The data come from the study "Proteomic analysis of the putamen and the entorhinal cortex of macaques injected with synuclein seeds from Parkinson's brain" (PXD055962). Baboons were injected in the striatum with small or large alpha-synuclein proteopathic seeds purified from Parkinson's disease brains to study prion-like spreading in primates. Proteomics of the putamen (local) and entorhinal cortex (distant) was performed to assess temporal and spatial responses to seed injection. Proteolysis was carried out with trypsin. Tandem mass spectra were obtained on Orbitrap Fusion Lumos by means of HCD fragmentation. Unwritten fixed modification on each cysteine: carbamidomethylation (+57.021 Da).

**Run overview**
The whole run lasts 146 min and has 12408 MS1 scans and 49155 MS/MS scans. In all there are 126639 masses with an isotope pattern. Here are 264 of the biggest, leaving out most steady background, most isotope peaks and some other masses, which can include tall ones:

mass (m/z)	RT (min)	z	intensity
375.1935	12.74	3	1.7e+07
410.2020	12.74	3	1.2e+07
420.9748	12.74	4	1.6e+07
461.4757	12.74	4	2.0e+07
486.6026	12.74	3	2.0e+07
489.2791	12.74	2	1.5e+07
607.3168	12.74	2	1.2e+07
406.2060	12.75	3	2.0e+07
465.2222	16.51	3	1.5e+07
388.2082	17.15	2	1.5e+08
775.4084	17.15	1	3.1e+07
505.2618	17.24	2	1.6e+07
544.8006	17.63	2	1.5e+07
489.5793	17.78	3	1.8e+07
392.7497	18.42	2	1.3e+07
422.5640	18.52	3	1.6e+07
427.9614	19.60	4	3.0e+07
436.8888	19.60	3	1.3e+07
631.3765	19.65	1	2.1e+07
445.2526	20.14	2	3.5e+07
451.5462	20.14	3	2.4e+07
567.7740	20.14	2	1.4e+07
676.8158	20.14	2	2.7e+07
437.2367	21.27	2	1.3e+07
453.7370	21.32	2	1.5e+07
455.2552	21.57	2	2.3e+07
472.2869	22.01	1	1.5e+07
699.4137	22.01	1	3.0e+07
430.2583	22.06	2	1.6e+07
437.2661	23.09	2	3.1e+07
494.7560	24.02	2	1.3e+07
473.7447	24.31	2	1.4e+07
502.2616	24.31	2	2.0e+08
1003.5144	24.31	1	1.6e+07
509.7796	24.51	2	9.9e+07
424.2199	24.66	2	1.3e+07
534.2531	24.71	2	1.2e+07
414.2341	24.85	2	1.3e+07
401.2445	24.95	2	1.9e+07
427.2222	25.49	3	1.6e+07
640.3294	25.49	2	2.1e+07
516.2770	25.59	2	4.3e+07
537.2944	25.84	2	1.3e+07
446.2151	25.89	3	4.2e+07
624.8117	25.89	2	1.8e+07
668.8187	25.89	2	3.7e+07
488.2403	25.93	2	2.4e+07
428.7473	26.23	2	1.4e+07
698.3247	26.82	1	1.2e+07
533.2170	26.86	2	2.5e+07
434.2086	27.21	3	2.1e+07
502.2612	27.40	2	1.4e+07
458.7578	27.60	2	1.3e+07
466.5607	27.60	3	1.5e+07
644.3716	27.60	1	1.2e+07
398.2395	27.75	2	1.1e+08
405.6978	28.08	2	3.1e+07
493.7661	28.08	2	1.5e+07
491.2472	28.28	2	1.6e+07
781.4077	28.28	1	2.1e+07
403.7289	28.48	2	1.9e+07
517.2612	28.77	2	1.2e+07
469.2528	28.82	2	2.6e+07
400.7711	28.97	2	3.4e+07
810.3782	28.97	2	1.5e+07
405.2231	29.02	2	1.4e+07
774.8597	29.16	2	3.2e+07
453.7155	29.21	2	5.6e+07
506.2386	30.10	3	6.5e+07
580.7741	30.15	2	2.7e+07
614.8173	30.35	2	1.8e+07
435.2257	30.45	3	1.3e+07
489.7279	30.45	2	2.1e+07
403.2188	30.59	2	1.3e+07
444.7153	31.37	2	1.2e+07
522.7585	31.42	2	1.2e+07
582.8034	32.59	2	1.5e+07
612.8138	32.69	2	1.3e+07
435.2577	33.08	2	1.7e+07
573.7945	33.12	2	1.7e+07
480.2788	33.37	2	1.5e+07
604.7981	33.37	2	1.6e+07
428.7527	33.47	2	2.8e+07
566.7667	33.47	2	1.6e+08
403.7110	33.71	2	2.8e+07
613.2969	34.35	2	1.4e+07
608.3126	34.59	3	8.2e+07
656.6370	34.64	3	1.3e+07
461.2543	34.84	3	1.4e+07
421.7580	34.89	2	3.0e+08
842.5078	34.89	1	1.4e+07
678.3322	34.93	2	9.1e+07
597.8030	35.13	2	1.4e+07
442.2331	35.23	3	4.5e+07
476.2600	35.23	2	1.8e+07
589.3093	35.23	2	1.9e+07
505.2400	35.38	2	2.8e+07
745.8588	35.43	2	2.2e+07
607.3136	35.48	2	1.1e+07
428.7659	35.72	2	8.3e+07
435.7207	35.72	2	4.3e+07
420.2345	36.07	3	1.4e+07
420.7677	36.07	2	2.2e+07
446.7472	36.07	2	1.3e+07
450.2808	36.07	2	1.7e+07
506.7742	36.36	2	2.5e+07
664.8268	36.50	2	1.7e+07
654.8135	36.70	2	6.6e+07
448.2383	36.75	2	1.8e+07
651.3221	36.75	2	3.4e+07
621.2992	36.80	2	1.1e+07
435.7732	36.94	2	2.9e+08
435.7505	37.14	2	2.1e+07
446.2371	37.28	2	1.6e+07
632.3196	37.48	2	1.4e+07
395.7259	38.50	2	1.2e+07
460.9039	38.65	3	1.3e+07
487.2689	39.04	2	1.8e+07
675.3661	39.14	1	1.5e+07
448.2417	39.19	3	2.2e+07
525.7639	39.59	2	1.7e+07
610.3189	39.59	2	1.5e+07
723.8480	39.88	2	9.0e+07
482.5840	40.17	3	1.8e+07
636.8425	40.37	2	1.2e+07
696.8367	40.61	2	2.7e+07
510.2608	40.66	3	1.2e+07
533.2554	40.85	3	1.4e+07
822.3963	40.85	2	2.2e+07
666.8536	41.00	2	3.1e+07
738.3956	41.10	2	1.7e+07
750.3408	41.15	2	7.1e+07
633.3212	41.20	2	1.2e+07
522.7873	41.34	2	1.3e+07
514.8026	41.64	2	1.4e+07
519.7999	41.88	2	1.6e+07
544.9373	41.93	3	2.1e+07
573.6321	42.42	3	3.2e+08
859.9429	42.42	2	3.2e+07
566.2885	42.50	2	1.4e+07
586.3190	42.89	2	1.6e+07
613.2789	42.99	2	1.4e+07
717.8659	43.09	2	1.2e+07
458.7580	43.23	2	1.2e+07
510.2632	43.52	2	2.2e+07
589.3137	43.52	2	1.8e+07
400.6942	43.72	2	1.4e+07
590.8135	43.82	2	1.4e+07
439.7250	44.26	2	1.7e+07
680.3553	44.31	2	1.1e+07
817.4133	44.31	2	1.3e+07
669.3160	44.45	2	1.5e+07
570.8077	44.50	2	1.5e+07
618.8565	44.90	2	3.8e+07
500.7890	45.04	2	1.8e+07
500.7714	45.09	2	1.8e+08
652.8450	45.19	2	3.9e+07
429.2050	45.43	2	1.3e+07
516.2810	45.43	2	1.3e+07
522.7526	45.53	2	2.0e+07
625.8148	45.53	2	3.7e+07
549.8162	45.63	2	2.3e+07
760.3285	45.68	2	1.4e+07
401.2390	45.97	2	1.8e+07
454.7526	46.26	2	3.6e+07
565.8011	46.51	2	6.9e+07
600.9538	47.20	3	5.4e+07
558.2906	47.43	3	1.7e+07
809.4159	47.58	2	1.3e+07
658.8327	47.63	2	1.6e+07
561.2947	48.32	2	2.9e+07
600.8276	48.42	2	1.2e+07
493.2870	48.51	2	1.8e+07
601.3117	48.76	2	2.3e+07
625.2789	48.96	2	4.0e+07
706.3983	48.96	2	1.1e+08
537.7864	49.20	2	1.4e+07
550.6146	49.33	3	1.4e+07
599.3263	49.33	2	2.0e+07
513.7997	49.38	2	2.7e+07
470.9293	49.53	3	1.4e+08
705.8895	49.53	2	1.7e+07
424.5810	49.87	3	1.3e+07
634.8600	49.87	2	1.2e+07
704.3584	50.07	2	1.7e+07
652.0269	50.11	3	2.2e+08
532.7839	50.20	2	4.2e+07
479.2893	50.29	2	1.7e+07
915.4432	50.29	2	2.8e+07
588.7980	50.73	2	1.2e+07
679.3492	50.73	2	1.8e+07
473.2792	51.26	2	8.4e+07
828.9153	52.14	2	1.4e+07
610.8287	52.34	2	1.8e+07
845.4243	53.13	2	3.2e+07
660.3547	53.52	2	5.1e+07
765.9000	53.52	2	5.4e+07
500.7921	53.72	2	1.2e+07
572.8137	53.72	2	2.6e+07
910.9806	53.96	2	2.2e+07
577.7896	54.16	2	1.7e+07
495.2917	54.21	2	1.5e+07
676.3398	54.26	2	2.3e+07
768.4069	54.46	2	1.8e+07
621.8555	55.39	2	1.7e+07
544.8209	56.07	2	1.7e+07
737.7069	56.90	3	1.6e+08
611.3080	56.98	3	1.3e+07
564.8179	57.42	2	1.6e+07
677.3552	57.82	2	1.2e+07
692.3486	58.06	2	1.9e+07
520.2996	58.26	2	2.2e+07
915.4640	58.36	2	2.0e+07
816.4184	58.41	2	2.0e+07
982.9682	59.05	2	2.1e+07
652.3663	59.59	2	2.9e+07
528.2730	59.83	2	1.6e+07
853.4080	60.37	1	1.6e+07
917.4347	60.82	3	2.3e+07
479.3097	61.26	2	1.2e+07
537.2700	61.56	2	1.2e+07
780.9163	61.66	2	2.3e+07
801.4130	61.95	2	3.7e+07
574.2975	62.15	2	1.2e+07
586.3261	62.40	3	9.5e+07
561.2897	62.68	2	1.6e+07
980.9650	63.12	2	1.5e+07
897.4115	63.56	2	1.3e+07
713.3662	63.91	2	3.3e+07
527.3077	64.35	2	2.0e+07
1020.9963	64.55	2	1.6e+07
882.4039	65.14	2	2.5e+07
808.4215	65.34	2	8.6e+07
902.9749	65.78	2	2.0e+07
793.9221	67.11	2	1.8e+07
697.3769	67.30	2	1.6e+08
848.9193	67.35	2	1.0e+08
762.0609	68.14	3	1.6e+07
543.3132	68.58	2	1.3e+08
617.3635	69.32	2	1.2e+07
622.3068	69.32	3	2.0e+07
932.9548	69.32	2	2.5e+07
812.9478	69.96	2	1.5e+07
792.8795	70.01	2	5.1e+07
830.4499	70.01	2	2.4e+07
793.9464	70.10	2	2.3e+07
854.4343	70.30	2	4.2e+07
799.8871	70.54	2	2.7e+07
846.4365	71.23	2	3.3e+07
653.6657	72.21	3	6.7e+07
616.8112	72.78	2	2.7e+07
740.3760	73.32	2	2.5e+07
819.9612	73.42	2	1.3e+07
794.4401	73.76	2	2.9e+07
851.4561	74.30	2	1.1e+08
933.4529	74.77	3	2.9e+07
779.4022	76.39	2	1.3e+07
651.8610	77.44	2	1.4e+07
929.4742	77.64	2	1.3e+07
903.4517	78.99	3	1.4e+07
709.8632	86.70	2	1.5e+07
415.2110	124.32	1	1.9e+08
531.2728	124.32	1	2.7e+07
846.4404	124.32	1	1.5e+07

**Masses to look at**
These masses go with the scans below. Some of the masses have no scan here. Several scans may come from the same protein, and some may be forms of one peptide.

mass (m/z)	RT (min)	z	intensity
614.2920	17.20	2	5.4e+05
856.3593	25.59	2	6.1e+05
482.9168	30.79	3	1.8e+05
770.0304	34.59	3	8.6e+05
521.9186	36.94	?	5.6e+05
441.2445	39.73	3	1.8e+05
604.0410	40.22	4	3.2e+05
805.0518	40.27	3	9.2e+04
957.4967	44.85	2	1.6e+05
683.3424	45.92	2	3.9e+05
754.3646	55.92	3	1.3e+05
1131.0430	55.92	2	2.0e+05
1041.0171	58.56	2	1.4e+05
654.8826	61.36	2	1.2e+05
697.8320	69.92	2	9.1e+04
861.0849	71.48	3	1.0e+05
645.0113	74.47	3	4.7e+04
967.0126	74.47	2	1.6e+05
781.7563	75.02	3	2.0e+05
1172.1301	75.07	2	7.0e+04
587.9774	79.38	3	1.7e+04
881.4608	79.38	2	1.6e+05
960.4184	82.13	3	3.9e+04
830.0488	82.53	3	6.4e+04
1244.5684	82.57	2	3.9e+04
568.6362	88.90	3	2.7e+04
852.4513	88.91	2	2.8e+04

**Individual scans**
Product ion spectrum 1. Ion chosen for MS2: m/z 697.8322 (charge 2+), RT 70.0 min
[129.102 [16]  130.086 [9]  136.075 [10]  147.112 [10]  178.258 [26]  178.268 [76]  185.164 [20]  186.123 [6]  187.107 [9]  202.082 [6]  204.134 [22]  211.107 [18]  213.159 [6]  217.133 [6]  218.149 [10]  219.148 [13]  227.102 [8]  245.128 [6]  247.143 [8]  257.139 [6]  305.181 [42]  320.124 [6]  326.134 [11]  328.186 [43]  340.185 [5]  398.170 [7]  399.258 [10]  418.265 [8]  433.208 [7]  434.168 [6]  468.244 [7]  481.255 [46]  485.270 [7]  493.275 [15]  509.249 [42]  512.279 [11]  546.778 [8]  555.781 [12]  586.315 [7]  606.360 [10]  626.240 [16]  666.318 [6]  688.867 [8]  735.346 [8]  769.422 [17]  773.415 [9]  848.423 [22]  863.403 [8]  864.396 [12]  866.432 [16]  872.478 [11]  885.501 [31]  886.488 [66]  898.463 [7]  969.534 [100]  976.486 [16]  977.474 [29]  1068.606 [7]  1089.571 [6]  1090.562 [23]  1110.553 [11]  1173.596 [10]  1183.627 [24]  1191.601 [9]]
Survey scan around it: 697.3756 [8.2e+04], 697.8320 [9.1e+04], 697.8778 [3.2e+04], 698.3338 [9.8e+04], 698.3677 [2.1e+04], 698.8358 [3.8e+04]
Proposed peptide: LN[-17.0265]DGNEYLFQAK (doubtful, 35%)
Protein: Spectrin beta chain (SPTBN1, A0A096NAR9, Papio anubis), if the peptide is right
Ions assigned: {"129.10": "y1-H2O", "130.09": "y1-NH3", "136.08": "immonium Y", "147.11": "y1", "211.11": "b2", "218.15": "y2", "326.13": "b3", "493.28": "y4", "606.36": "y5", "626.24": "b6", "769.42": "y6", "898.46": "y7"}

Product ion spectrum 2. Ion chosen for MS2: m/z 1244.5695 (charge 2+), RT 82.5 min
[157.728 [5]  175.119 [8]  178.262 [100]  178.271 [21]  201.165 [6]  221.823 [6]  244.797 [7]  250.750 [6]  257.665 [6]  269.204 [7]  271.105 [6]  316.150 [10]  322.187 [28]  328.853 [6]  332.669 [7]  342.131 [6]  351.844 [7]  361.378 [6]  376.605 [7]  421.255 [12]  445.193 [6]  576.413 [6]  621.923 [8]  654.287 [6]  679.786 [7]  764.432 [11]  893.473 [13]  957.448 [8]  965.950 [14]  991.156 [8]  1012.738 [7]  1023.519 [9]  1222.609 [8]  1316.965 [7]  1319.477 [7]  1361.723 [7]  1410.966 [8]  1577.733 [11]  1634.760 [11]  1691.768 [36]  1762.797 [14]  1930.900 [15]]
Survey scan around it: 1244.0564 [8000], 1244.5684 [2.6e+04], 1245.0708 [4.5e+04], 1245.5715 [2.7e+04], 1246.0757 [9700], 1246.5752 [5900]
Proposed peptide: [+42.0106]-ALSDEPAAGGPEEEAEEETLVFR (confident, 99%)
Protein: Tubulin-specific chaperone D (TBCD, A0A096NTQ7, Papio anubis)
Ions assigned: {"175.12": "y1", "316.15": "internal LSD", "322.19": "y2", "342.13": "internal DEP", "421.26": "y3", "445.19": "internal LSDE", "764.43": "y6", "893.47": "y7", "957.45": "y18-NH3++", "965.95": "y18++", "1222.61": "y10", "1577.73": "y13", "1634.76": "y14", "1691.77": "y15", "1762.80": "y16", "1930.90": "y18"}

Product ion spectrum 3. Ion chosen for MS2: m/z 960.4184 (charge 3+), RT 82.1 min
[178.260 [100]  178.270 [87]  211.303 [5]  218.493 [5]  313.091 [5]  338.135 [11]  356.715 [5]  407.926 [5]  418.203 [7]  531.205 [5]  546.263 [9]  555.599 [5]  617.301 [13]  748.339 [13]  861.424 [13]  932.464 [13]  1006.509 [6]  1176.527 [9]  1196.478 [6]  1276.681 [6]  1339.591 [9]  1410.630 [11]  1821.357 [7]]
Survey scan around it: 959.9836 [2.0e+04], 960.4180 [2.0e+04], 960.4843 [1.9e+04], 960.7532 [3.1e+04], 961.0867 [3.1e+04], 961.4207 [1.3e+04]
Proposed peptide: [-17.0265]-QEPLGSDSEGVNCLAYDEAIMAQQDR (fairly confident, 90%)
Protein: Ubiquitin thioesterase (OTUB1, A0A2I3M9H8, Papio anubis)
Ions assigned: {"338.14": "b3", "418.20": "y3", "546.26": "y4", "617.30": "y5", "748.34": "y6", "861.42": "y7", "932.46": "y8", "1176.53": "y10", "1339.59": "y11", "1410.63": "y12"}

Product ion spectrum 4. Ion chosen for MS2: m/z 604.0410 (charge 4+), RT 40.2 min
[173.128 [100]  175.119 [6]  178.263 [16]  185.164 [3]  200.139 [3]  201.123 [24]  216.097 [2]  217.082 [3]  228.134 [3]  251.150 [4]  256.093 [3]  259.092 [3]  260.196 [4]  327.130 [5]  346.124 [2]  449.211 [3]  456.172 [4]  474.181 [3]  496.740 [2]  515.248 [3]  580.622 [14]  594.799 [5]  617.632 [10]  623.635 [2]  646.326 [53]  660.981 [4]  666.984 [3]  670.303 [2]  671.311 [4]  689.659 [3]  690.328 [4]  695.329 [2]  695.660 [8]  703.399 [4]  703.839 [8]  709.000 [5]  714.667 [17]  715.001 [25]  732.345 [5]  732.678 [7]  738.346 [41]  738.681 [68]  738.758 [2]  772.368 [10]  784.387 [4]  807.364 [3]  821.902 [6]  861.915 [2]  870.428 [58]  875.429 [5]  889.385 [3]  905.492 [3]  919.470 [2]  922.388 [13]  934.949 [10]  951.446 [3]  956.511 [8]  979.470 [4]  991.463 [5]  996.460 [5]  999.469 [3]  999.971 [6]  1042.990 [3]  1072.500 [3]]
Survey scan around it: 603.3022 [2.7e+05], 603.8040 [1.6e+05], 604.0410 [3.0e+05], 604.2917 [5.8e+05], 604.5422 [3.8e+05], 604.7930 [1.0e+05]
Proposed peptide: TVAGSEEPVHDPYRPTIEMER (confident, 99%)
Protein: Opalin (OPALIN, A0A8I5NAC4, Papio anubis)
Ions assigned: {"173.13": "a2", "175.12": "y1", "201.12": "b2", "216.10": "internal AGS", "217.08": "internal SE", "228.13": "internal VAG", "259.09": "internal EE", "346.12": "internal SEE", "449.21": "internal PVHD", "515.25": "y12+++", "580.62": "y14+++", "623.64": "y15+++", "646.33": "y10++", "695.33": "y11-NH3++", "695.66": "y17+++", "703.84": "y11++", "714.67": "y18+++", "715.00": "y18+++ 13C", "738.35": "y19+++", "738.68": "y19+++ 13C", "772.37": "y12++", "821.90": "y13++", "861.92": "y14-NH3++", "875.43": "y7", "934.95": "y15++", "999.47": "y16++", "999.97": "y16++ 13C", "1042.99": "y17++"}

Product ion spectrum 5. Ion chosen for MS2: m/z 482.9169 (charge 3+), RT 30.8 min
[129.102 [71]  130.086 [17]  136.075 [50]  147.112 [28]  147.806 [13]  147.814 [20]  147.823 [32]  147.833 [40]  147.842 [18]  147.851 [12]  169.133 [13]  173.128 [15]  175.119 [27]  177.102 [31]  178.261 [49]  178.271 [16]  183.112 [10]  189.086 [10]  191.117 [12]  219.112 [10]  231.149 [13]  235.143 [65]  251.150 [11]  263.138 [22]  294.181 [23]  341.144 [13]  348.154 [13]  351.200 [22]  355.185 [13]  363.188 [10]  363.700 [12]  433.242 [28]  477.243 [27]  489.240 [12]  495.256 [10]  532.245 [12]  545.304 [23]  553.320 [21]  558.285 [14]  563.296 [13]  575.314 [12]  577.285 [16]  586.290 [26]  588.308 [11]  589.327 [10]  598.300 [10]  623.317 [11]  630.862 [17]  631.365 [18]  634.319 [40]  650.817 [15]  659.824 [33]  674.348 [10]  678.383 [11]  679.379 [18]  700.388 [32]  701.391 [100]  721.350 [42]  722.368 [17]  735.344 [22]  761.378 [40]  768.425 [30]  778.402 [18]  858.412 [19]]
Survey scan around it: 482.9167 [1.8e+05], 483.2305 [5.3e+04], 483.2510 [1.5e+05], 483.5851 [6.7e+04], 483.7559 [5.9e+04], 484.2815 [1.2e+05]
Proposed peptide: KFAELHSPNEFK (confident, 99%)
Protein: Cytosolic non-specific dipeptidase (CNDP1, A0A8J8XMP2, Papio anubis)
Ions assigned: {"129.10": "y1-H2O", "130.09": "y1-NH3", "147.11": "y1", "294.18": "y2", "341.14": "internal PNE", "348.15": "internal FAE", "355.19": "b6-NH3++", "363.70": "b6++", "477.24": "precursor-NH3+++", "577.29": "b10++", "586.29": "y10++", "634.32": "y5", "650.82": "b11++", "659.82": "y11++", "721.35": "y6", "858.41": "y7"}

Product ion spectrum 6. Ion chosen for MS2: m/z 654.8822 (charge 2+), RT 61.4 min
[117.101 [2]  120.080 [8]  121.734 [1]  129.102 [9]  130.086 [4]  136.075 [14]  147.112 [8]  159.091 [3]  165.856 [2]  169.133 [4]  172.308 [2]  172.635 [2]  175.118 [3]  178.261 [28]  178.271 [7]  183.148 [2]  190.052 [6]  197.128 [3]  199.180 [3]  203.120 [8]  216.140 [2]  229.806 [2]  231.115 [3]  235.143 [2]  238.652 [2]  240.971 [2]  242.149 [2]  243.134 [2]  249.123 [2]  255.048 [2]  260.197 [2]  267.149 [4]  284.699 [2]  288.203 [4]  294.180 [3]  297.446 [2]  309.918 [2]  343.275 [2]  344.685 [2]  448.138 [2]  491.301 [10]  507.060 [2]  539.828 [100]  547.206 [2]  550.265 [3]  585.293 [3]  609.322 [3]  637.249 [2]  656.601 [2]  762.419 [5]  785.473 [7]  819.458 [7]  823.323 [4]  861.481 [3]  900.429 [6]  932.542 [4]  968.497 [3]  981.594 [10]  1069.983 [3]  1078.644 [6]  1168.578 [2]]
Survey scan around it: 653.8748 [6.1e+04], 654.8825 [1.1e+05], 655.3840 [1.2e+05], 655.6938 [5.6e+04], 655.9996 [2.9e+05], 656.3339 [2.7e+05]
Proposed peptide: MVPPVEVSPLIK (fairly confident, 90%)
Protein: ATP synthase F(0) complex subunit e, mitochondrial (ATP5ME, A0A096NA85, Papio anubis)
Ions assigned: {"129.10": "y1-H2O", "130.09": "y1-NH3", "147.11": "y1", "169.13": "internal VP-CO", "197.13": "internal VP", "203.12": "a2", "231.12": "b2", "260.20": "y2", "294.18": "internal VPP", "491.30": "y9++", "539.83": "y10++", "609.32": "internal PPVEVS", "785.47": "y7", "981.59": "y9", "1078.64": "y10"}

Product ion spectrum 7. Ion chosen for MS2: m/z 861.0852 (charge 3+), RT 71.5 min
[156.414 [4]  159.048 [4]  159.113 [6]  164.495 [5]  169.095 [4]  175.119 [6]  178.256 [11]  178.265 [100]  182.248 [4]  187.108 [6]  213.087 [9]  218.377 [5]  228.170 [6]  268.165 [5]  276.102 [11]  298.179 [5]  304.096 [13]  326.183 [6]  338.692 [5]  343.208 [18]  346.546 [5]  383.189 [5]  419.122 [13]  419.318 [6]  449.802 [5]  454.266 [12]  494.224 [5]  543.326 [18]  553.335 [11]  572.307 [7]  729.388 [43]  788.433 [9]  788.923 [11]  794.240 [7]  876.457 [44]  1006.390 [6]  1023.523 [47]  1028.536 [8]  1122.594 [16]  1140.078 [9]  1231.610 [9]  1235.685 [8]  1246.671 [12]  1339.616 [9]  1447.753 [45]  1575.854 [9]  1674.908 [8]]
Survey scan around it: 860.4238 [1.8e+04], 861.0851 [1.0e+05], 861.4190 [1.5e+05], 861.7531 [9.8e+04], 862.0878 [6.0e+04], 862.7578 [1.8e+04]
Proposed peptide: CE[+14.0157]DCQSLVKPDIVFFGESLPAR (fairly confident, 90%)
Protein: NAD-dependent protein deacetylase (SIRT2, A0A0A0MVF2, Papio anubis)
Ions assigned: {"175.12": "y1", "213.09": "internal PD", "228.17": "internal VK", "276.10": "a2", "304.10": "b2", "326.18": "y3-NH3", "343.21": "y3", "419.12": "b3", "454.27": "internal KPDI", "543.33": "y5", "572.31": "internal PDIVF", "729.39": "y7", "788.43": "y14++", "794.24": "b6", "876.46": "y8", "1006.39": "b8", "1023.52": "y9", "1122.59": "y10", "1235.69": "y11", "1447.75": "y13", "1575.85": "y14", "1674.91": "y15"}

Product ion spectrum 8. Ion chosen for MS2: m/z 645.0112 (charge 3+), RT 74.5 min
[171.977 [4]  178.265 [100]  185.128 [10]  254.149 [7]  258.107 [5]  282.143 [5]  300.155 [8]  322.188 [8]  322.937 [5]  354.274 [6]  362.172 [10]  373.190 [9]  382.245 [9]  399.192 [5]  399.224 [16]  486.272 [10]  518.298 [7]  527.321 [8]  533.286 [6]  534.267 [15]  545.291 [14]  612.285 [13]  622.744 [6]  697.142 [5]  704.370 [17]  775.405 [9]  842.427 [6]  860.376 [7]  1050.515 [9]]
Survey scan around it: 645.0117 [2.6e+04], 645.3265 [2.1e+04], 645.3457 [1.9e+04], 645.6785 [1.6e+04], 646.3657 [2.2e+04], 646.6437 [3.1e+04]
Proposed peptide: VICLVGAGISTSAGIPDFR (fairly confident, 90%)
Protein: NAD-dependent protein deacetylase (SIRT2, A0A0A0MVF2, Papio anubis)
Ions assigned: {"322.19": "y2", "373.19": "b3", "486.27": "b4", "534.27": "y4", "704.37": "y6", "775.41": "y7", "1050.52": "y10"}

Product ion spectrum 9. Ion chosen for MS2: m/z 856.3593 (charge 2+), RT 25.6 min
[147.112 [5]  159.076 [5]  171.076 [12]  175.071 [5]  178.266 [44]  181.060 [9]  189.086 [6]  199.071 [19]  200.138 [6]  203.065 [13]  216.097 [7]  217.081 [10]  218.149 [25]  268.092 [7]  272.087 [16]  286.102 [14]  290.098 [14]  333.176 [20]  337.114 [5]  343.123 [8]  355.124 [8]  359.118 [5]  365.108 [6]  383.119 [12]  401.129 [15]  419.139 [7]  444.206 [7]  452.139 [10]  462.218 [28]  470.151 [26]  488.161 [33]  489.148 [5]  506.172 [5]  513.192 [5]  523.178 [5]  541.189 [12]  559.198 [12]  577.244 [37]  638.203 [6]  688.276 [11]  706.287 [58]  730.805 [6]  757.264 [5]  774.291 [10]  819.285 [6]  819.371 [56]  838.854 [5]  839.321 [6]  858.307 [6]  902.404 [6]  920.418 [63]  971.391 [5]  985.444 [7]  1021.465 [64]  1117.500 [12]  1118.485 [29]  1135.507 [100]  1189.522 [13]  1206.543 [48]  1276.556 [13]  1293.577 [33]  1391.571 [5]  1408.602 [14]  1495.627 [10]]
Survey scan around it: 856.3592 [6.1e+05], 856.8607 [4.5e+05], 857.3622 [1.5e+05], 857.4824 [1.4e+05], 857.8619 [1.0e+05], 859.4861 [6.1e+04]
Proposed peptide: ESSDSANTTIEDEDAK (confident, 99%)
Protein: calcium/calmodulin-dependent protein kinase (CAMK2B, A0A2I3MYF7, Papio anubis)
Ions assigned: {"147.11": "y1", "159.08": "internal SA", "175.07": "internal SS", "189.09": "a2", "199.07": "b2-H2O", "200.14": "y2-H2O", "203.07": "internal SD", "216.10": "internal NT", "217.08": "b2", "218.15": "y2", "272.09": "internal SSD-H2O", "286.10": "b3-H2O", "290.10": "internal SSD", "333.18": "y3", "401.13": "b4-H2O", "419.14": "b4", "444.21": "y4-H2O", "462.22": "y4", "488.16": "b5-H2O", "489.15": "internal EDED", "506.17": "b5", "559.20": "b6-H2O", "577.24": "y5", "688.28": "y6-H2O", "706.29": "y6", "774.29": "b8-H2O", "819.37": "y7", "902.40": "y8-H2O", "920.42": "y8", "1021.47": "y9", "1117.50": "y10-H2O", "1118.49": "y10-NH3", "1135.51": "y10", "1189.52": "y11-NH3", "1206.54": "y11", "1276.56": "y12-NH3", "1293.58": "y12", "1391.57": "y13-NH3", "1408.60": "y13", "1495.63": "y14"}

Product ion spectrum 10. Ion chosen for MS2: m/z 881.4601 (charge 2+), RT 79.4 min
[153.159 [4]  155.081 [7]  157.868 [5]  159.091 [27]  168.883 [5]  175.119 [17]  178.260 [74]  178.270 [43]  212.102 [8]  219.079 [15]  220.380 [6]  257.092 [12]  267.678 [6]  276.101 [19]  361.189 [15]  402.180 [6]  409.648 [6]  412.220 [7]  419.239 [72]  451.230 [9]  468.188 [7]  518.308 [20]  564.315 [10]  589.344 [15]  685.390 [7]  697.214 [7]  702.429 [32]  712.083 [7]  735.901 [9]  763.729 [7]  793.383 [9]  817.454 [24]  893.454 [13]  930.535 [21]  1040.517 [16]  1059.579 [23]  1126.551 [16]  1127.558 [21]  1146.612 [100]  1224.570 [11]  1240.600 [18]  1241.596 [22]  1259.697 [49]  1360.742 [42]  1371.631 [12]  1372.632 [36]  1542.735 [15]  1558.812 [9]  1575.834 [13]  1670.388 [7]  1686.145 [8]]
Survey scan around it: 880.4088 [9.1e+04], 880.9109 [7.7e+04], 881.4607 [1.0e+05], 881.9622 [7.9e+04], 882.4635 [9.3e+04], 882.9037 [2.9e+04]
Proposed peptide: WSQTLSELDLAVPFR (confident, 99%)
Protein: Nuclear migration protein nudC (NUDC, A0A2I3LSQ5, Papio anubis)
Ions assigned: {"159.09": "immonium W", "175.12": "y1", "402.18": "b3", "419.24": "y3", "518.31": "y4", "589.34": "y5", "702.43": "y6", "735.90": "y13-H2O++", "817.45": "y7", "930.54": "y8", "1059.58": "y9", "1146.61": "y10", "1259.70": "y11", "1360.74": "y12", "1558.81": "y14-NH3", "1575.83": "y14"}

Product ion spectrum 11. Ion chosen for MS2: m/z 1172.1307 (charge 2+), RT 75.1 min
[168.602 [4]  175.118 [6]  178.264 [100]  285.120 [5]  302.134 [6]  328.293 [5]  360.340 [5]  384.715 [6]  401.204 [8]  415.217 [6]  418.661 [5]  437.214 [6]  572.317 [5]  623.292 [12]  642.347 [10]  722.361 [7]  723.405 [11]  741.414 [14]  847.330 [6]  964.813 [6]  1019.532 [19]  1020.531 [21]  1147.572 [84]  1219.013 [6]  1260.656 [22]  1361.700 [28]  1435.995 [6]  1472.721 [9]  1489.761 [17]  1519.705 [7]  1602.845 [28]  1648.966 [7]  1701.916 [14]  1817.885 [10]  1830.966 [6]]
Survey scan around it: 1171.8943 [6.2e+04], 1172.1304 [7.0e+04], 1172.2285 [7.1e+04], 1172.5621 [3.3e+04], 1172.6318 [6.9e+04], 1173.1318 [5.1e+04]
Proposed peptide: VAETLQVLQTLPEENYQVLR (fairly confident, 90%)
Protein: Rho GTPase activating protein 1 (ARHGAP1, A0A096MXU4, Papio anubis)
Ions assigned: {"175.12": "y1", "302.13": "internal AET", "401.20": "b4", "415.22": "internal AETL", "642.35": "b6", "723.41": "b7-H2O", "741.41": "b7", "1147.57": "y9", "1260.66": "y10", "1361.70": "y11", "1489.76": "y12", "1602.85": "y13", "1701.92": "y14"}

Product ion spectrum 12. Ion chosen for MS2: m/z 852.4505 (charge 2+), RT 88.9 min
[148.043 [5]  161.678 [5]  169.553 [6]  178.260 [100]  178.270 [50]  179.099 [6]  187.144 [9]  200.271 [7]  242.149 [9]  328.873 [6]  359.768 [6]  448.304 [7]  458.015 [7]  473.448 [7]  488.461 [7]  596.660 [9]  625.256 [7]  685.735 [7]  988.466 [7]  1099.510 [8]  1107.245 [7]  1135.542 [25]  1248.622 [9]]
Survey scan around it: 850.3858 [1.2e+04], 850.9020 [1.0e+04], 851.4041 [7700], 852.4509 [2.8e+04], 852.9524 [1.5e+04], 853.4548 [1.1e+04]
Proposed peptide: TLLQIFEDNLLNDR (tentative, 60%)
Protein: Tubulin-specific chaperone D (TBCD, A0A096NTQ7, Papio anubis), if the peptide is right
Ions assigned: {"187.14": "a2", "988.47": "y8", "1135.54": "y9", "1248.62": "y10"}

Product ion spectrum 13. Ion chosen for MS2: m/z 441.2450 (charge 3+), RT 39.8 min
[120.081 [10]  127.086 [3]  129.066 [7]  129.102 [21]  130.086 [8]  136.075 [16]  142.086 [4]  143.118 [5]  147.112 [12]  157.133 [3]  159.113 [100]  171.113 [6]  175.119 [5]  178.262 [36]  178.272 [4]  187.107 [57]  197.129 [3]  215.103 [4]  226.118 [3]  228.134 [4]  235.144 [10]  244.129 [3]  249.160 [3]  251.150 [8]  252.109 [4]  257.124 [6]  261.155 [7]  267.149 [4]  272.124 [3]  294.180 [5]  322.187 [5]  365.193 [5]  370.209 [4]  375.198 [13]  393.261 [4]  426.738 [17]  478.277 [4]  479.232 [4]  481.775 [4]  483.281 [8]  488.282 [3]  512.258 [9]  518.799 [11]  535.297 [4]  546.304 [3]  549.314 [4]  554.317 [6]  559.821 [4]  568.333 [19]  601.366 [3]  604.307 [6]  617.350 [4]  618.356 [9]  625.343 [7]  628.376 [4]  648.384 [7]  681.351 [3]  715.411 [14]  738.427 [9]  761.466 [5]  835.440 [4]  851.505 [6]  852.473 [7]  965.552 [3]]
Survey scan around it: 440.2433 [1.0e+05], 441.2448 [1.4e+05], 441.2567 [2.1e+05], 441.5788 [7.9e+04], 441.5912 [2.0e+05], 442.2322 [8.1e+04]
Proposed peptide: DVGAQILLHNNK (confident, 99%)
Protein: Cytosolic non-specific dipeptidase (CNDP1, A0A8J8XMP2, Papio anubis)
Ions assigned: {"129.10": "y1-H2O", "130.09": "y1-NH3", "147.11": "y1", "187.11": "a2", "215.10": "b2", "228.13": "internal VGA", "244.13": "a3", "257.12": "internal GAQ", "261.16": "y2", "272.12": "b3", "365.19": "internal LHN", "370.21": "internal GAQI", "375.20": "y3", "478.28": "internal LLHN", "481.78": "y8-NH3++", "512.26": "y4", "554.32": "y10++", "625.34": "y5", "738.43": "y6", "851.51": "y7"}

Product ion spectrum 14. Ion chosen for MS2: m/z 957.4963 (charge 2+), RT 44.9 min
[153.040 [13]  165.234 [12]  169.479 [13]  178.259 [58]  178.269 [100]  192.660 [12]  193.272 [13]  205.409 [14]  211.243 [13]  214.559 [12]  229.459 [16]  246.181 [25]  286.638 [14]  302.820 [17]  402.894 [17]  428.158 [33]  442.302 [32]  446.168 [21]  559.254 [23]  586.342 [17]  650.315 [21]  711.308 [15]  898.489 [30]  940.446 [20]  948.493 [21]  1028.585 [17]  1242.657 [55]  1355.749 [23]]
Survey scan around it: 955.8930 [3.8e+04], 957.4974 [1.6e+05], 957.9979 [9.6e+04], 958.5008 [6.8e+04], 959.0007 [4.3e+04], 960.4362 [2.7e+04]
Proposed peptide: EGMQLISEKPETEPVVK (fairly confident, 90%)
Protein: Spectrin beta chain (SPTBN1, A0A096NAR9, Papio anubis)
Ions assigned: {"246.18": "y2", "428.16": "b4-H2O", "442.30": "y4", "446.17": "b4", "559.25": "b5", "898.49": "y8", "948.49": "precursor-H2O++", "1242.66": "y11", "1355.75": "y12"}

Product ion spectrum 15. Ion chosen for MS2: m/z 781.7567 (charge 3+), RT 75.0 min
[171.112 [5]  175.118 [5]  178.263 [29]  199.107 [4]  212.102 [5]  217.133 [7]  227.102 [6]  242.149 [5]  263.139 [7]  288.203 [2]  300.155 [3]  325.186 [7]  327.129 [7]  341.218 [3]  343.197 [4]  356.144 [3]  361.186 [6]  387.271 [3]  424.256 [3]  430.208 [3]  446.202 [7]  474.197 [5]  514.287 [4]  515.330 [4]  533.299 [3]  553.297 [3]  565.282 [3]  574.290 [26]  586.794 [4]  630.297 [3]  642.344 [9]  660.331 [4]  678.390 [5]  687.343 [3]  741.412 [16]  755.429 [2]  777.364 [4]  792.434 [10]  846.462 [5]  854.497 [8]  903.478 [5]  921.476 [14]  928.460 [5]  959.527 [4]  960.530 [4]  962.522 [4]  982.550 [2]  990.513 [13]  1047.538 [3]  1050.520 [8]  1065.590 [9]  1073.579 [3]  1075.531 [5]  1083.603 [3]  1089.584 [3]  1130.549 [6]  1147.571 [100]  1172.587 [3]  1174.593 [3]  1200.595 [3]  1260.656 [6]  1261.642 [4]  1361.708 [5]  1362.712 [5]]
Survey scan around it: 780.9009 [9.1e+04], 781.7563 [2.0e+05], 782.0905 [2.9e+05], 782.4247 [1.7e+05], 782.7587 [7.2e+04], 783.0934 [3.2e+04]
Same neutral mass as scan 11, at another charge and at about the same time. Shared peaks include that scan's b6, b7, y1, y9, y10 and y11.
Proposed peptide: VAETLQVLQTLPEENYQVLR (confident, 99%)
Protein: Rho GTPase activating protein 1 (ARHGAP1, A0A096MXU4, Papio anubis)
Ions assigned: {"171.11": "b2", "175.12": "y1", "199.11": "internal PE-CO", "227.10": "internal PE", "242.15": "internal LQ", "288.20": "y2", "300.16": "b3", "325.19": "internal TLQ-H2O", "341.22": "internal LQV", "343.20": "internal TLQ", "356.14": "internal PEE", "387.27": "y3", "514.29": "b5", "515.33": "y4", "565.28": "y9-H2O++", "574.29": "y9++", "642.34": "b6", "678.39": "y5", "741.41": "b7", "792.43": "y6", "854.50": "b8", "921.48": "y7", "982.55": "b9", "1050.52": "y8", "1065.59": "b10-H2O", "1083.60": "b10", "1130.55": "y9-NH3", "1147.57": "y9", "1260.66": "y10", "1361.71": "y11", "1362.71": "y11 13C"}

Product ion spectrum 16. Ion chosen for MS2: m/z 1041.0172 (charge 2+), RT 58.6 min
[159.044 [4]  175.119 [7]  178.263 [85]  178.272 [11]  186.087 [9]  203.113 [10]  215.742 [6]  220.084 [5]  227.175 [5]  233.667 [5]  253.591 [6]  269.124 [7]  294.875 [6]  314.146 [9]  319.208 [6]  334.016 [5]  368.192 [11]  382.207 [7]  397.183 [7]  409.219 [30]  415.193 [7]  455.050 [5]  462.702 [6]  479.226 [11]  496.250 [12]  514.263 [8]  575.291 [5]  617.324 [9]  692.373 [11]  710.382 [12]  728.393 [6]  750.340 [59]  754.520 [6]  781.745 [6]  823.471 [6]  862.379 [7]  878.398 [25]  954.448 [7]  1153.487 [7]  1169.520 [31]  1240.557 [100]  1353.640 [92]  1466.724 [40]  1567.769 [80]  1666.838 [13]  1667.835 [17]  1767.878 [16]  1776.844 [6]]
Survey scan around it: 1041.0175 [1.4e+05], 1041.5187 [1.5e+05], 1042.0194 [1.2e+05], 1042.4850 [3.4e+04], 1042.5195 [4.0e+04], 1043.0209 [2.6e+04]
Proposed peptide: GAGQTVTIIAQYQPEDYAR (confident, 99%)
Protein: Discs large MAGUK scaffold protein 2 (DLG2, A0A2I3LPJ3, Papio anubis)
Ions assigned: {"175.12": "y1", "186.09": "b3", "227.18": "internal II", "314.15": "b4", "397.18": "b5-H2O", "409.22": "y3", "415.19": "b5", "496.25": "b6-H2O", "514.26": "b6", "710.38": "b8-H2O", "728.39": "b8", "750.34": "y6", "823.47": "b9-H2O", "878.40": "y7", "1169.52": "y9", "1240.56": "y10", "1353.64": "y11", "1466.72": "y12", "1567.77": "y13", "1666.84": "y14", "1667.84": "y14 13C", "1767.88": "y15"}

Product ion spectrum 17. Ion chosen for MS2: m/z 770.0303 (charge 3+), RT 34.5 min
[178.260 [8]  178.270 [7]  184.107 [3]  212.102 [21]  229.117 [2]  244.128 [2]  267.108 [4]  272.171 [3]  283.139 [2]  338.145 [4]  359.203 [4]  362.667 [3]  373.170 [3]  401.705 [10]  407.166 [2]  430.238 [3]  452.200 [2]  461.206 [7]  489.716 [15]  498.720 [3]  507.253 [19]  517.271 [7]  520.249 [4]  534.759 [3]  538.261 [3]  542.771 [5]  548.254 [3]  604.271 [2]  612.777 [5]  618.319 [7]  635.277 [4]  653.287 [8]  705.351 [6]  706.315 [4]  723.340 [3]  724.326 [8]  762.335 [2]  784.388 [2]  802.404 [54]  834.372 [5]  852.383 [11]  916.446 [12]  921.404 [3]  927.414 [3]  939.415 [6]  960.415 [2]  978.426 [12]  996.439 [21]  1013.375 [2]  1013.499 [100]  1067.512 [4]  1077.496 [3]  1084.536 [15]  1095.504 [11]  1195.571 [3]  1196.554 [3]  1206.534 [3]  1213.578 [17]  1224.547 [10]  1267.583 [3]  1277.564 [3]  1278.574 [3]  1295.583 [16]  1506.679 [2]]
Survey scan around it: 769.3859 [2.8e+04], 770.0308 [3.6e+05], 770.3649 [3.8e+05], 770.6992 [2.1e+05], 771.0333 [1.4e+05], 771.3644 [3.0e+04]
Proposed peptide: EHASIDAQSGVEAPNPSTSASPR (confident, 99%)
Protein: NAD-dependent protein deacetylase (SIRT2, A0A0A0MVF2, Papio anubis)
Ions assigned: {"184.11": "internal PN-CO", "212.10": "internal PN", "229.12": "internal ID", "244.13": "internal SGV", "267.11": "b2", "272.17": "y2", "283.14": "internal APN", "338.15": "b3", "359.20": "y3", "362.67": "b7++", "373.17": "internal SGVE", "401.71": "y8++", "407.17": "b4-H2O", "430.24": "y4", "461.21": "b9-H2O++", "489.72": "b10-H2O++", "498.72": "b10++", "507.25": "y10++", "517.27": "y5", "520.25": "b5-H2O", "538.26": "b5", "542.77": "y11++", "548.25": "b11++", "612.78": "b12++", "618.32": "y6", "635.28": "b6-H2O", "653.29": "b6", "705.35": "y7", "706.32": "b7-H2O", "724.33": "b7", "784.39": "y8-H2O", "802.40": "y8", "834.37": "b8-H2O", "852.38": "b8", "916.45": "y9", "921.40": "b9-H2O", "939.42": "b9", "978.43": "b10-H2O", "996.44": "b10", "1013.50": "y10", "1067.51": "y11-NH3", "1077.50": "b11-H2O", "1084.54": "y11", "1095.50": "b11", "1195.57": "y12-H2O", "1196.55": "y12-NH3", "1206.53": "b12-H2O", "1213.58": "y12", "1224.55": "b12", "1267.58": "a13", "1277.56": "b13-H2O", "1278.57": "b13-H2O 13C", "1295.58": "b13", "1506.68": "b15"}

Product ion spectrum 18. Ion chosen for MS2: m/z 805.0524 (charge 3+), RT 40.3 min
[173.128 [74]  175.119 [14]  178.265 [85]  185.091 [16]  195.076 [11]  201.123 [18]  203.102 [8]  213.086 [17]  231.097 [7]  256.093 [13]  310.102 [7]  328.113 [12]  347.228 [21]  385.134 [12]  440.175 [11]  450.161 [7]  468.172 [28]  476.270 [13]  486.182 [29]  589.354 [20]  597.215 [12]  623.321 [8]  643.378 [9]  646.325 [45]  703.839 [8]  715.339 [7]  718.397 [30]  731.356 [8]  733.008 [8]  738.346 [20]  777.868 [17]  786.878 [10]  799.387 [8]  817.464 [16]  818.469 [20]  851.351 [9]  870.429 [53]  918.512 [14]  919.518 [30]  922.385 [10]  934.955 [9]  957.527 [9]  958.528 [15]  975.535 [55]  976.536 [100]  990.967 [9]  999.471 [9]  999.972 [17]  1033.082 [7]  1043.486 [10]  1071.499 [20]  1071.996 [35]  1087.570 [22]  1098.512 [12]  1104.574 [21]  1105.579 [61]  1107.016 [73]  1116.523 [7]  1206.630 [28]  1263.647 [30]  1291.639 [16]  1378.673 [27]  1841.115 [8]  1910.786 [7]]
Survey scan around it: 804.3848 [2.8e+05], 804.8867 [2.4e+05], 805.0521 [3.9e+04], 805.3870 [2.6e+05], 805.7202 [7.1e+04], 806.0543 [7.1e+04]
Same neutral mass as scan 4, at another charge and at about the same time. Recurring here: that scan's b2, y1, y10++, y11++, y15++, y16++ and y19+++.
Proposed peptide: TVAGSEEPVHDPYRPTIEMER (leaning, 80%); TVAGSEEPHVDPYRPTIEMER (doubtful, 10%)
The peaks leave doubt about the order of one residue pair.
Protein: Opalin (OPALIN, A0A8I5NAC4, Papio anubis), if the peptide is right
Ions assigned (first sequence): {"173.13": "a2", "175.12": "y1", "201.12": "b2", "646.33": "y10++", "703.84": "y11++", "738.35": "y19+++", "934.96": "y15++", "990.97": "y16-NH3++", "999.47": "y16++", "999.97": "y16++ 13C", "1071.50": "y18++", "1072.00": "y18++ 13C", "1098.51": "y19-NH3++", "1107.02": "y19++", "1291.64": "y10"}
Likely also present: ETDGTEGTVEIETVK [z=2] - b2 231.10, y3 347.23, y4 476.27, y5 589.35, y6 718.40, y7 817.46, y8 918.51, y9 975.54, y10 1104.57

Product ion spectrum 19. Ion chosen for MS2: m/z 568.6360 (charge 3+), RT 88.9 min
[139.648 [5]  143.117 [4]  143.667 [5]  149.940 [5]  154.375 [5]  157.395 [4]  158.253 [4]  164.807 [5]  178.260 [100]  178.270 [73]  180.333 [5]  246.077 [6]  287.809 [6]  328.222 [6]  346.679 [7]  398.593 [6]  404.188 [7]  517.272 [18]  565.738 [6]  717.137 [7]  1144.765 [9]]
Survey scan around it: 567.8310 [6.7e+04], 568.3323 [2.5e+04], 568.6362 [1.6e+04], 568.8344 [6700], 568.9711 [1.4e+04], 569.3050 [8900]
Proposed peptide: TLLQIFEDNLLNDR (tentative, 60%)
Protein: Tubulin-specific chaperone D (TBCD, A0A096NTQ7, Papio anubis), if the peptide is right
Ions assigned: {"328.22": "b3", "404.19": "y3", "517.27": "y4"}

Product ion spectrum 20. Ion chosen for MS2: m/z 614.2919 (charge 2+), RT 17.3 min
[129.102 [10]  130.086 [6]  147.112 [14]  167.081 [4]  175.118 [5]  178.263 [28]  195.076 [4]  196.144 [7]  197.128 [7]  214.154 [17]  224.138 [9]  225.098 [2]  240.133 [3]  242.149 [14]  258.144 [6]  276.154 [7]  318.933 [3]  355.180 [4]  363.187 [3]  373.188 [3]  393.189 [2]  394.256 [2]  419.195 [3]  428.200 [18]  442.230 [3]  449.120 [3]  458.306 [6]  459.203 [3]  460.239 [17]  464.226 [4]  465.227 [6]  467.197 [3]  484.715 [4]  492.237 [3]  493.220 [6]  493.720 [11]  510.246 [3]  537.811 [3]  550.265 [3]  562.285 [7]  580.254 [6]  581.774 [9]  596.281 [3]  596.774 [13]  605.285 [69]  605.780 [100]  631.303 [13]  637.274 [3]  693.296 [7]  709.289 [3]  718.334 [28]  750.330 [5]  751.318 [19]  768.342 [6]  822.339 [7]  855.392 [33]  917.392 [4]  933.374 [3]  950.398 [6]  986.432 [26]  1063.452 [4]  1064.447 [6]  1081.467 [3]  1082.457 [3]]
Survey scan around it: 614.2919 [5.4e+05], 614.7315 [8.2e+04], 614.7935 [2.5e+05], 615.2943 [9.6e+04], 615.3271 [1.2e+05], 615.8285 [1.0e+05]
Proposed peptide: QLMHSGNPSEK (confident, 99%)
Protein: Spectrin beta chain (SPTBN1, A0A096NAR9, Papio anubis)
Ions assigned: {"129.10": "y1-H2O", "130.09": "y1-NH3", "147.11": "y1", "214.15": "a2", "224.14": "b2-H2O", "225.10": "internal HS", "242.15": "b2", "258.14": "y2-H2O", "276.15": "y2", "355.18": "b3-H2O", "363.19": "y3", "373.19": "b3", "419.20": "y8-H2O++", "428.20": "y8++", "442.23": "y4-H2O", "460.24": "y4", "484.72": "y9-H2O++", "492.24": "b4-H2O", "493.22": "b4-NH3", "493.72": "y9++", "510.25": "b4", "550.27": "y10++", "580.25": "b5-NH3", "605.29": "precursor-H2O++", "605.78": "precursor-NH3++", "631.30": "y6", "637.27": "b6-NH3", "718.33": "y7", "750.33": "b7-H2O", "751.32": "b7-NH3", "768.34": "b7", "855.39": "y8", "986.43": "y9", "1063.45": "b10-H2O", "1064.45": "b10-NH3", "1081.47": "b10"}
Likely also present: EM[+15.9949]QENDASMR [z=2] - y1 175.12, y3 393.19, y4 464.23, y6 693.30, y7 822.34, y8 950.40

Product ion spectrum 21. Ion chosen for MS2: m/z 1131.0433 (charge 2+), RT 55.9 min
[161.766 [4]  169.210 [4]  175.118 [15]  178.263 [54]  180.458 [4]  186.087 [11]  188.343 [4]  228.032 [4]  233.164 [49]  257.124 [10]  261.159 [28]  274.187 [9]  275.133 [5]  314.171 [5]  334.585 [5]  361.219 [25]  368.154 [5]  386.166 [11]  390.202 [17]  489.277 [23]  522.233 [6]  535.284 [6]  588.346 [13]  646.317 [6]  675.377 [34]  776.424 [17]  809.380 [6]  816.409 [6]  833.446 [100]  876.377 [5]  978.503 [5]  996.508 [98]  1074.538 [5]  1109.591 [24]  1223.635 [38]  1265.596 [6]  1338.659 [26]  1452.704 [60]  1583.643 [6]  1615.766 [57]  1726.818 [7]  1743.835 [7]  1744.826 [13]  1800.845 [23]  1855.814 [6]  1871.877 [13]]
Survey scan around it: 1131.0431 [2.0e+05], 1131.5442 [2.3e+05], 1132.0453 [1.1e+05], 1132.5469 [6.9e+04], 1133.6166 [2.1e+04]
Proposed peptide: FIEAGQYNDNLYGTSVQSVR (confident, 99%)
Protein: Discs large MAGUK scaffold protein 2 (DLG2, A0A2I3LPJ3, Papio anubis)
Ions assigned: {"175.12": "y1", "186.09": "internal GQ", "233.16": "a2", "257.12": "internal AGQ", "261.16": "b2", "274.19": "y2", "314.17": "internal IEA", "361.22": "y3", "386.17": "internal EAGQ", "390.20": "b3", "489.28": "y4", "588.35": "y5", "646.32": "b6", "675.38": "y6", "776.42": "y7", "809.38": "b7", "833.45": "y8", "978.50": "y9-H2O", "996.51": "y9", "1109.59": "y10", "1223.64": "y11", "1338.66": "y12", "1452.70": "y13", "1615.77": "y14", "1743.84": "y15", "1744.83": "y15 13C", "1800.85": "y16", "1871.88": "y17"}

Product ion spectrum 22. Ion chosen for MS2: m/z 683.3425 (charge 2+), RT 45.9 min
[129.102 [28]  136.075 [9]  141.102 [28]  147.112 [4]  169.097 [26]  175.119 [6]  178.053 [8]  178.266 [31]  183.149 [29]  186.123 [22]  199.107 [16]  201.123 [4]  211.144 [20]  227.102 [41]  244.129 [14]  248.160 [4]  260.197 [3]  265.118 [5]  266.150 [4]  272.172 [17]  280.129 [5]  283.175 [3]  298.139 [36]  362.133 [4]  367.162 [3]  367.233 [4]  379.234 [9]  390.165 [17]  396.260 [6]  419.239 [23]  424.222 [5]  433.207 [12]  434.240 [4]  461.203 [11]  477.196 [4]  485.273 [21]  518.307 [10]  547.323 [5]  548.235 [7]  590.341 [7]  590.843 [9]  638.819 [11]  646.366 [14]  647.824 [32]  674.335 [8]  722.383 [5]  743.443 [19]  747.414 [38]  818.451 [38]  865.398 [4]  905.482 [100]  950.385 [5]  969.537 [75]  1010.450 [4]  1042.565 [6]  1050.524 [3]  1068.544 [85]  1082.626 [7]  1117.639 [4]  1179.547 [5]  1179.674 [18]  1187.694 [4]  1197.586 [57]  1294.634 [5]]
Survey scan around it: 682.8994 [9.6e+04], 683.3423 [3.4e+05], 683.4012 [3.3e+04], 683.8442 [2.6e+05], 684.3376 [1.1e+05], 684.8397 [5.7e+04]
Proposed peptide: APEYSATQVFPR (confident, 99%)
Protein: Tubulin-specific chaperone D (TBCD, A0A096NTQ7, Papio anubis)
Ions assigned: {"136.08": "immonium Y", "141.10": "a2", "169.10": "b2", "175.12": "y1", "199.11": "internal PE-CO", "227.10": "internal PE", "272.17": "y2", "280.13": "b3-H2O", "298.14": "b3", "390.17": "internal PEY", "419.24": "y3", "433.21": "a4", "461.20": "b4", "477.20": "internal PEYS", "518.31": "y4", "548.24": "b5", "638.82": "y11-H2O++", "646.37": "y5", "647.82": "y11++", "674.34": "precursor-H2O++", "747.41": "y6", "818.45": "y7", "905.48": "y8", "1068.54": "y9", "1197.59": "y10", "1294.63": "y11"}
Likely also present: GKPLPEPVLWTK [z=2] - y1 147.11, b2 186.12, y2 248.16, b3 283.18, b4 396.26, y3 434.24, y4 547.32, y6 743.44, y8 969.54, y9 1082.63, b10 1117.64, y10 1179.67

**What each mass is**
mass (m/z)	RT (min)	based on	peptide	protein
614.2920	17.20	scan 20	QLMHSGNPSEK	SPTBN1
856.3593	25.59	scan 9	ESSDSANTTIEDEDAK	CAMK2B
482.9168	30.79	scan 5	KFAELHSPNEFK	CNDP1
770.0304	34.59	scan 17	EHASIDAQSGVEAPNPSTSASPR	SIRT2
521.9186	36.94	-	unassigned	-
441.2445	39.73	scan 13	DVGAQILLHNNK	CNDP1
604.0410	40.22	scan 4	TVAGSEEPVHDPYRPTIEMER	OPALIN
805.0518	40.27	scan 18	TVAGSEEPVHDPYRPTIEMER (uncertain)	OPALIN, if the peptide is right
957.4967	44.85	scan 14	EGMQLISEKPETEPVVK	SPTBN1
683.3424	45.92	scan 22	APEYSATQVFPR	TBCD
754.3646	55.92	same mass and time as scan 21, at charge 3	FIEAGQYNDNLYGTSVQSVR	DLG2
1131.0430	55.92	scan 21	FIEAGQYNDNLYGTSVQSVR	DLG2
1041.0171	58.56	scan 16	GAGQTVTIIAQYQPEDYAR	DLG2
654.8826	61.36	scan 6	MVPPVEVSPLIK	ATP5ME
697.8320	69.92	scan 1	LN[-17.0265]DGNEYLFQAK (only a guess)	SPTBN1, if the peptide is right
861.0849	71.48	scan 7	CE[+14.0157]DCQSLVKPDIVFFGESLPAR	SIRT2
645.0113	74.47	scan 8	VICLVGAGISTSAGIPDFR	SIRT2
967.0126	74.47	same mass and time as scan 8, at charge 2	VICLVGAGISTSAGIPDFR	SIRT2
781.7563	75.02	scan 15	VAETLQVLQTLPEENYQVLR	ARHGAP1
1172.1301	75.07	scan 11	VAETLQVLQTLPEENYQVLR	ARHGAP1
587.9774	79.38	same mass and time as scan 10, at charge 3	WSQTLSELDLAVPFR	NUDC
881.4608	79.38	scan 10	WSQTLSELDLAVPFR	NUDC
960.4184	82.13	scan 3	[-17.0265]-QEPLGSDSEGVNCLAYDEAIMAQQDR	OTUB1
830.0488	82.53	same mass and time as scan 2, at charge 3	[+42.0106]-ALSDEPAAGGPEEEAEEETLVFR	TBCD
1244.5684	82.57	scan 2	[+42.0106]-ALSDEPAAGGPEEEAEEETLVFR	TBCD
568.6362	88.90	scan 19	TLLQIFEDNLLNDR (uncertain)	TBCD, if the peptide is right
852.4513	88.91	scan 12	TLLQIFEDNLLNDR (uncertain)	TBCD, if the peptide is right

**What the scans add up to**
- Scans 2 and 22: 2 peptides of Tubulin-specific chaperone D (TBCD, A0A096NTQ7, Papio anubis). These scans cover residues 2-24 and 594-605 of its 1255 residues. Scans 12 and 19 may belong here too.
- Scans 5 and 13: 2 peptides of Cytosolic non-specific dipeptidase (CNDP1, A0A8J8XMP2, Papio anubis). These scans cover residues 290-301 and 364-375 of its 475 residues.
- Scans 7, 8 and 17: 3 peptides of NAD-dependent protein deacetylase (SIRT2, A0A0A0MVF2, Papio anubis). These scans cover residues 79-97, 221-242 and 348-370 of its 389 residues.
- Scans 14 and 20: 2 peptides of Spectrin beta chain (SPTBN1, A0A096NAR9, Papio anubis). These scans cover residues 914-924 and 1336-1352 of its 2364 residues. Scan 1 may belong here too.
- Scans 16 and 21: 2 peptides of Discs large MAGUK scaffold protein 2 (DLG2, A0A2I3LPJ3, Papio anubis). These scans cover residues 631-649 and 886-905 of its 1012 residues.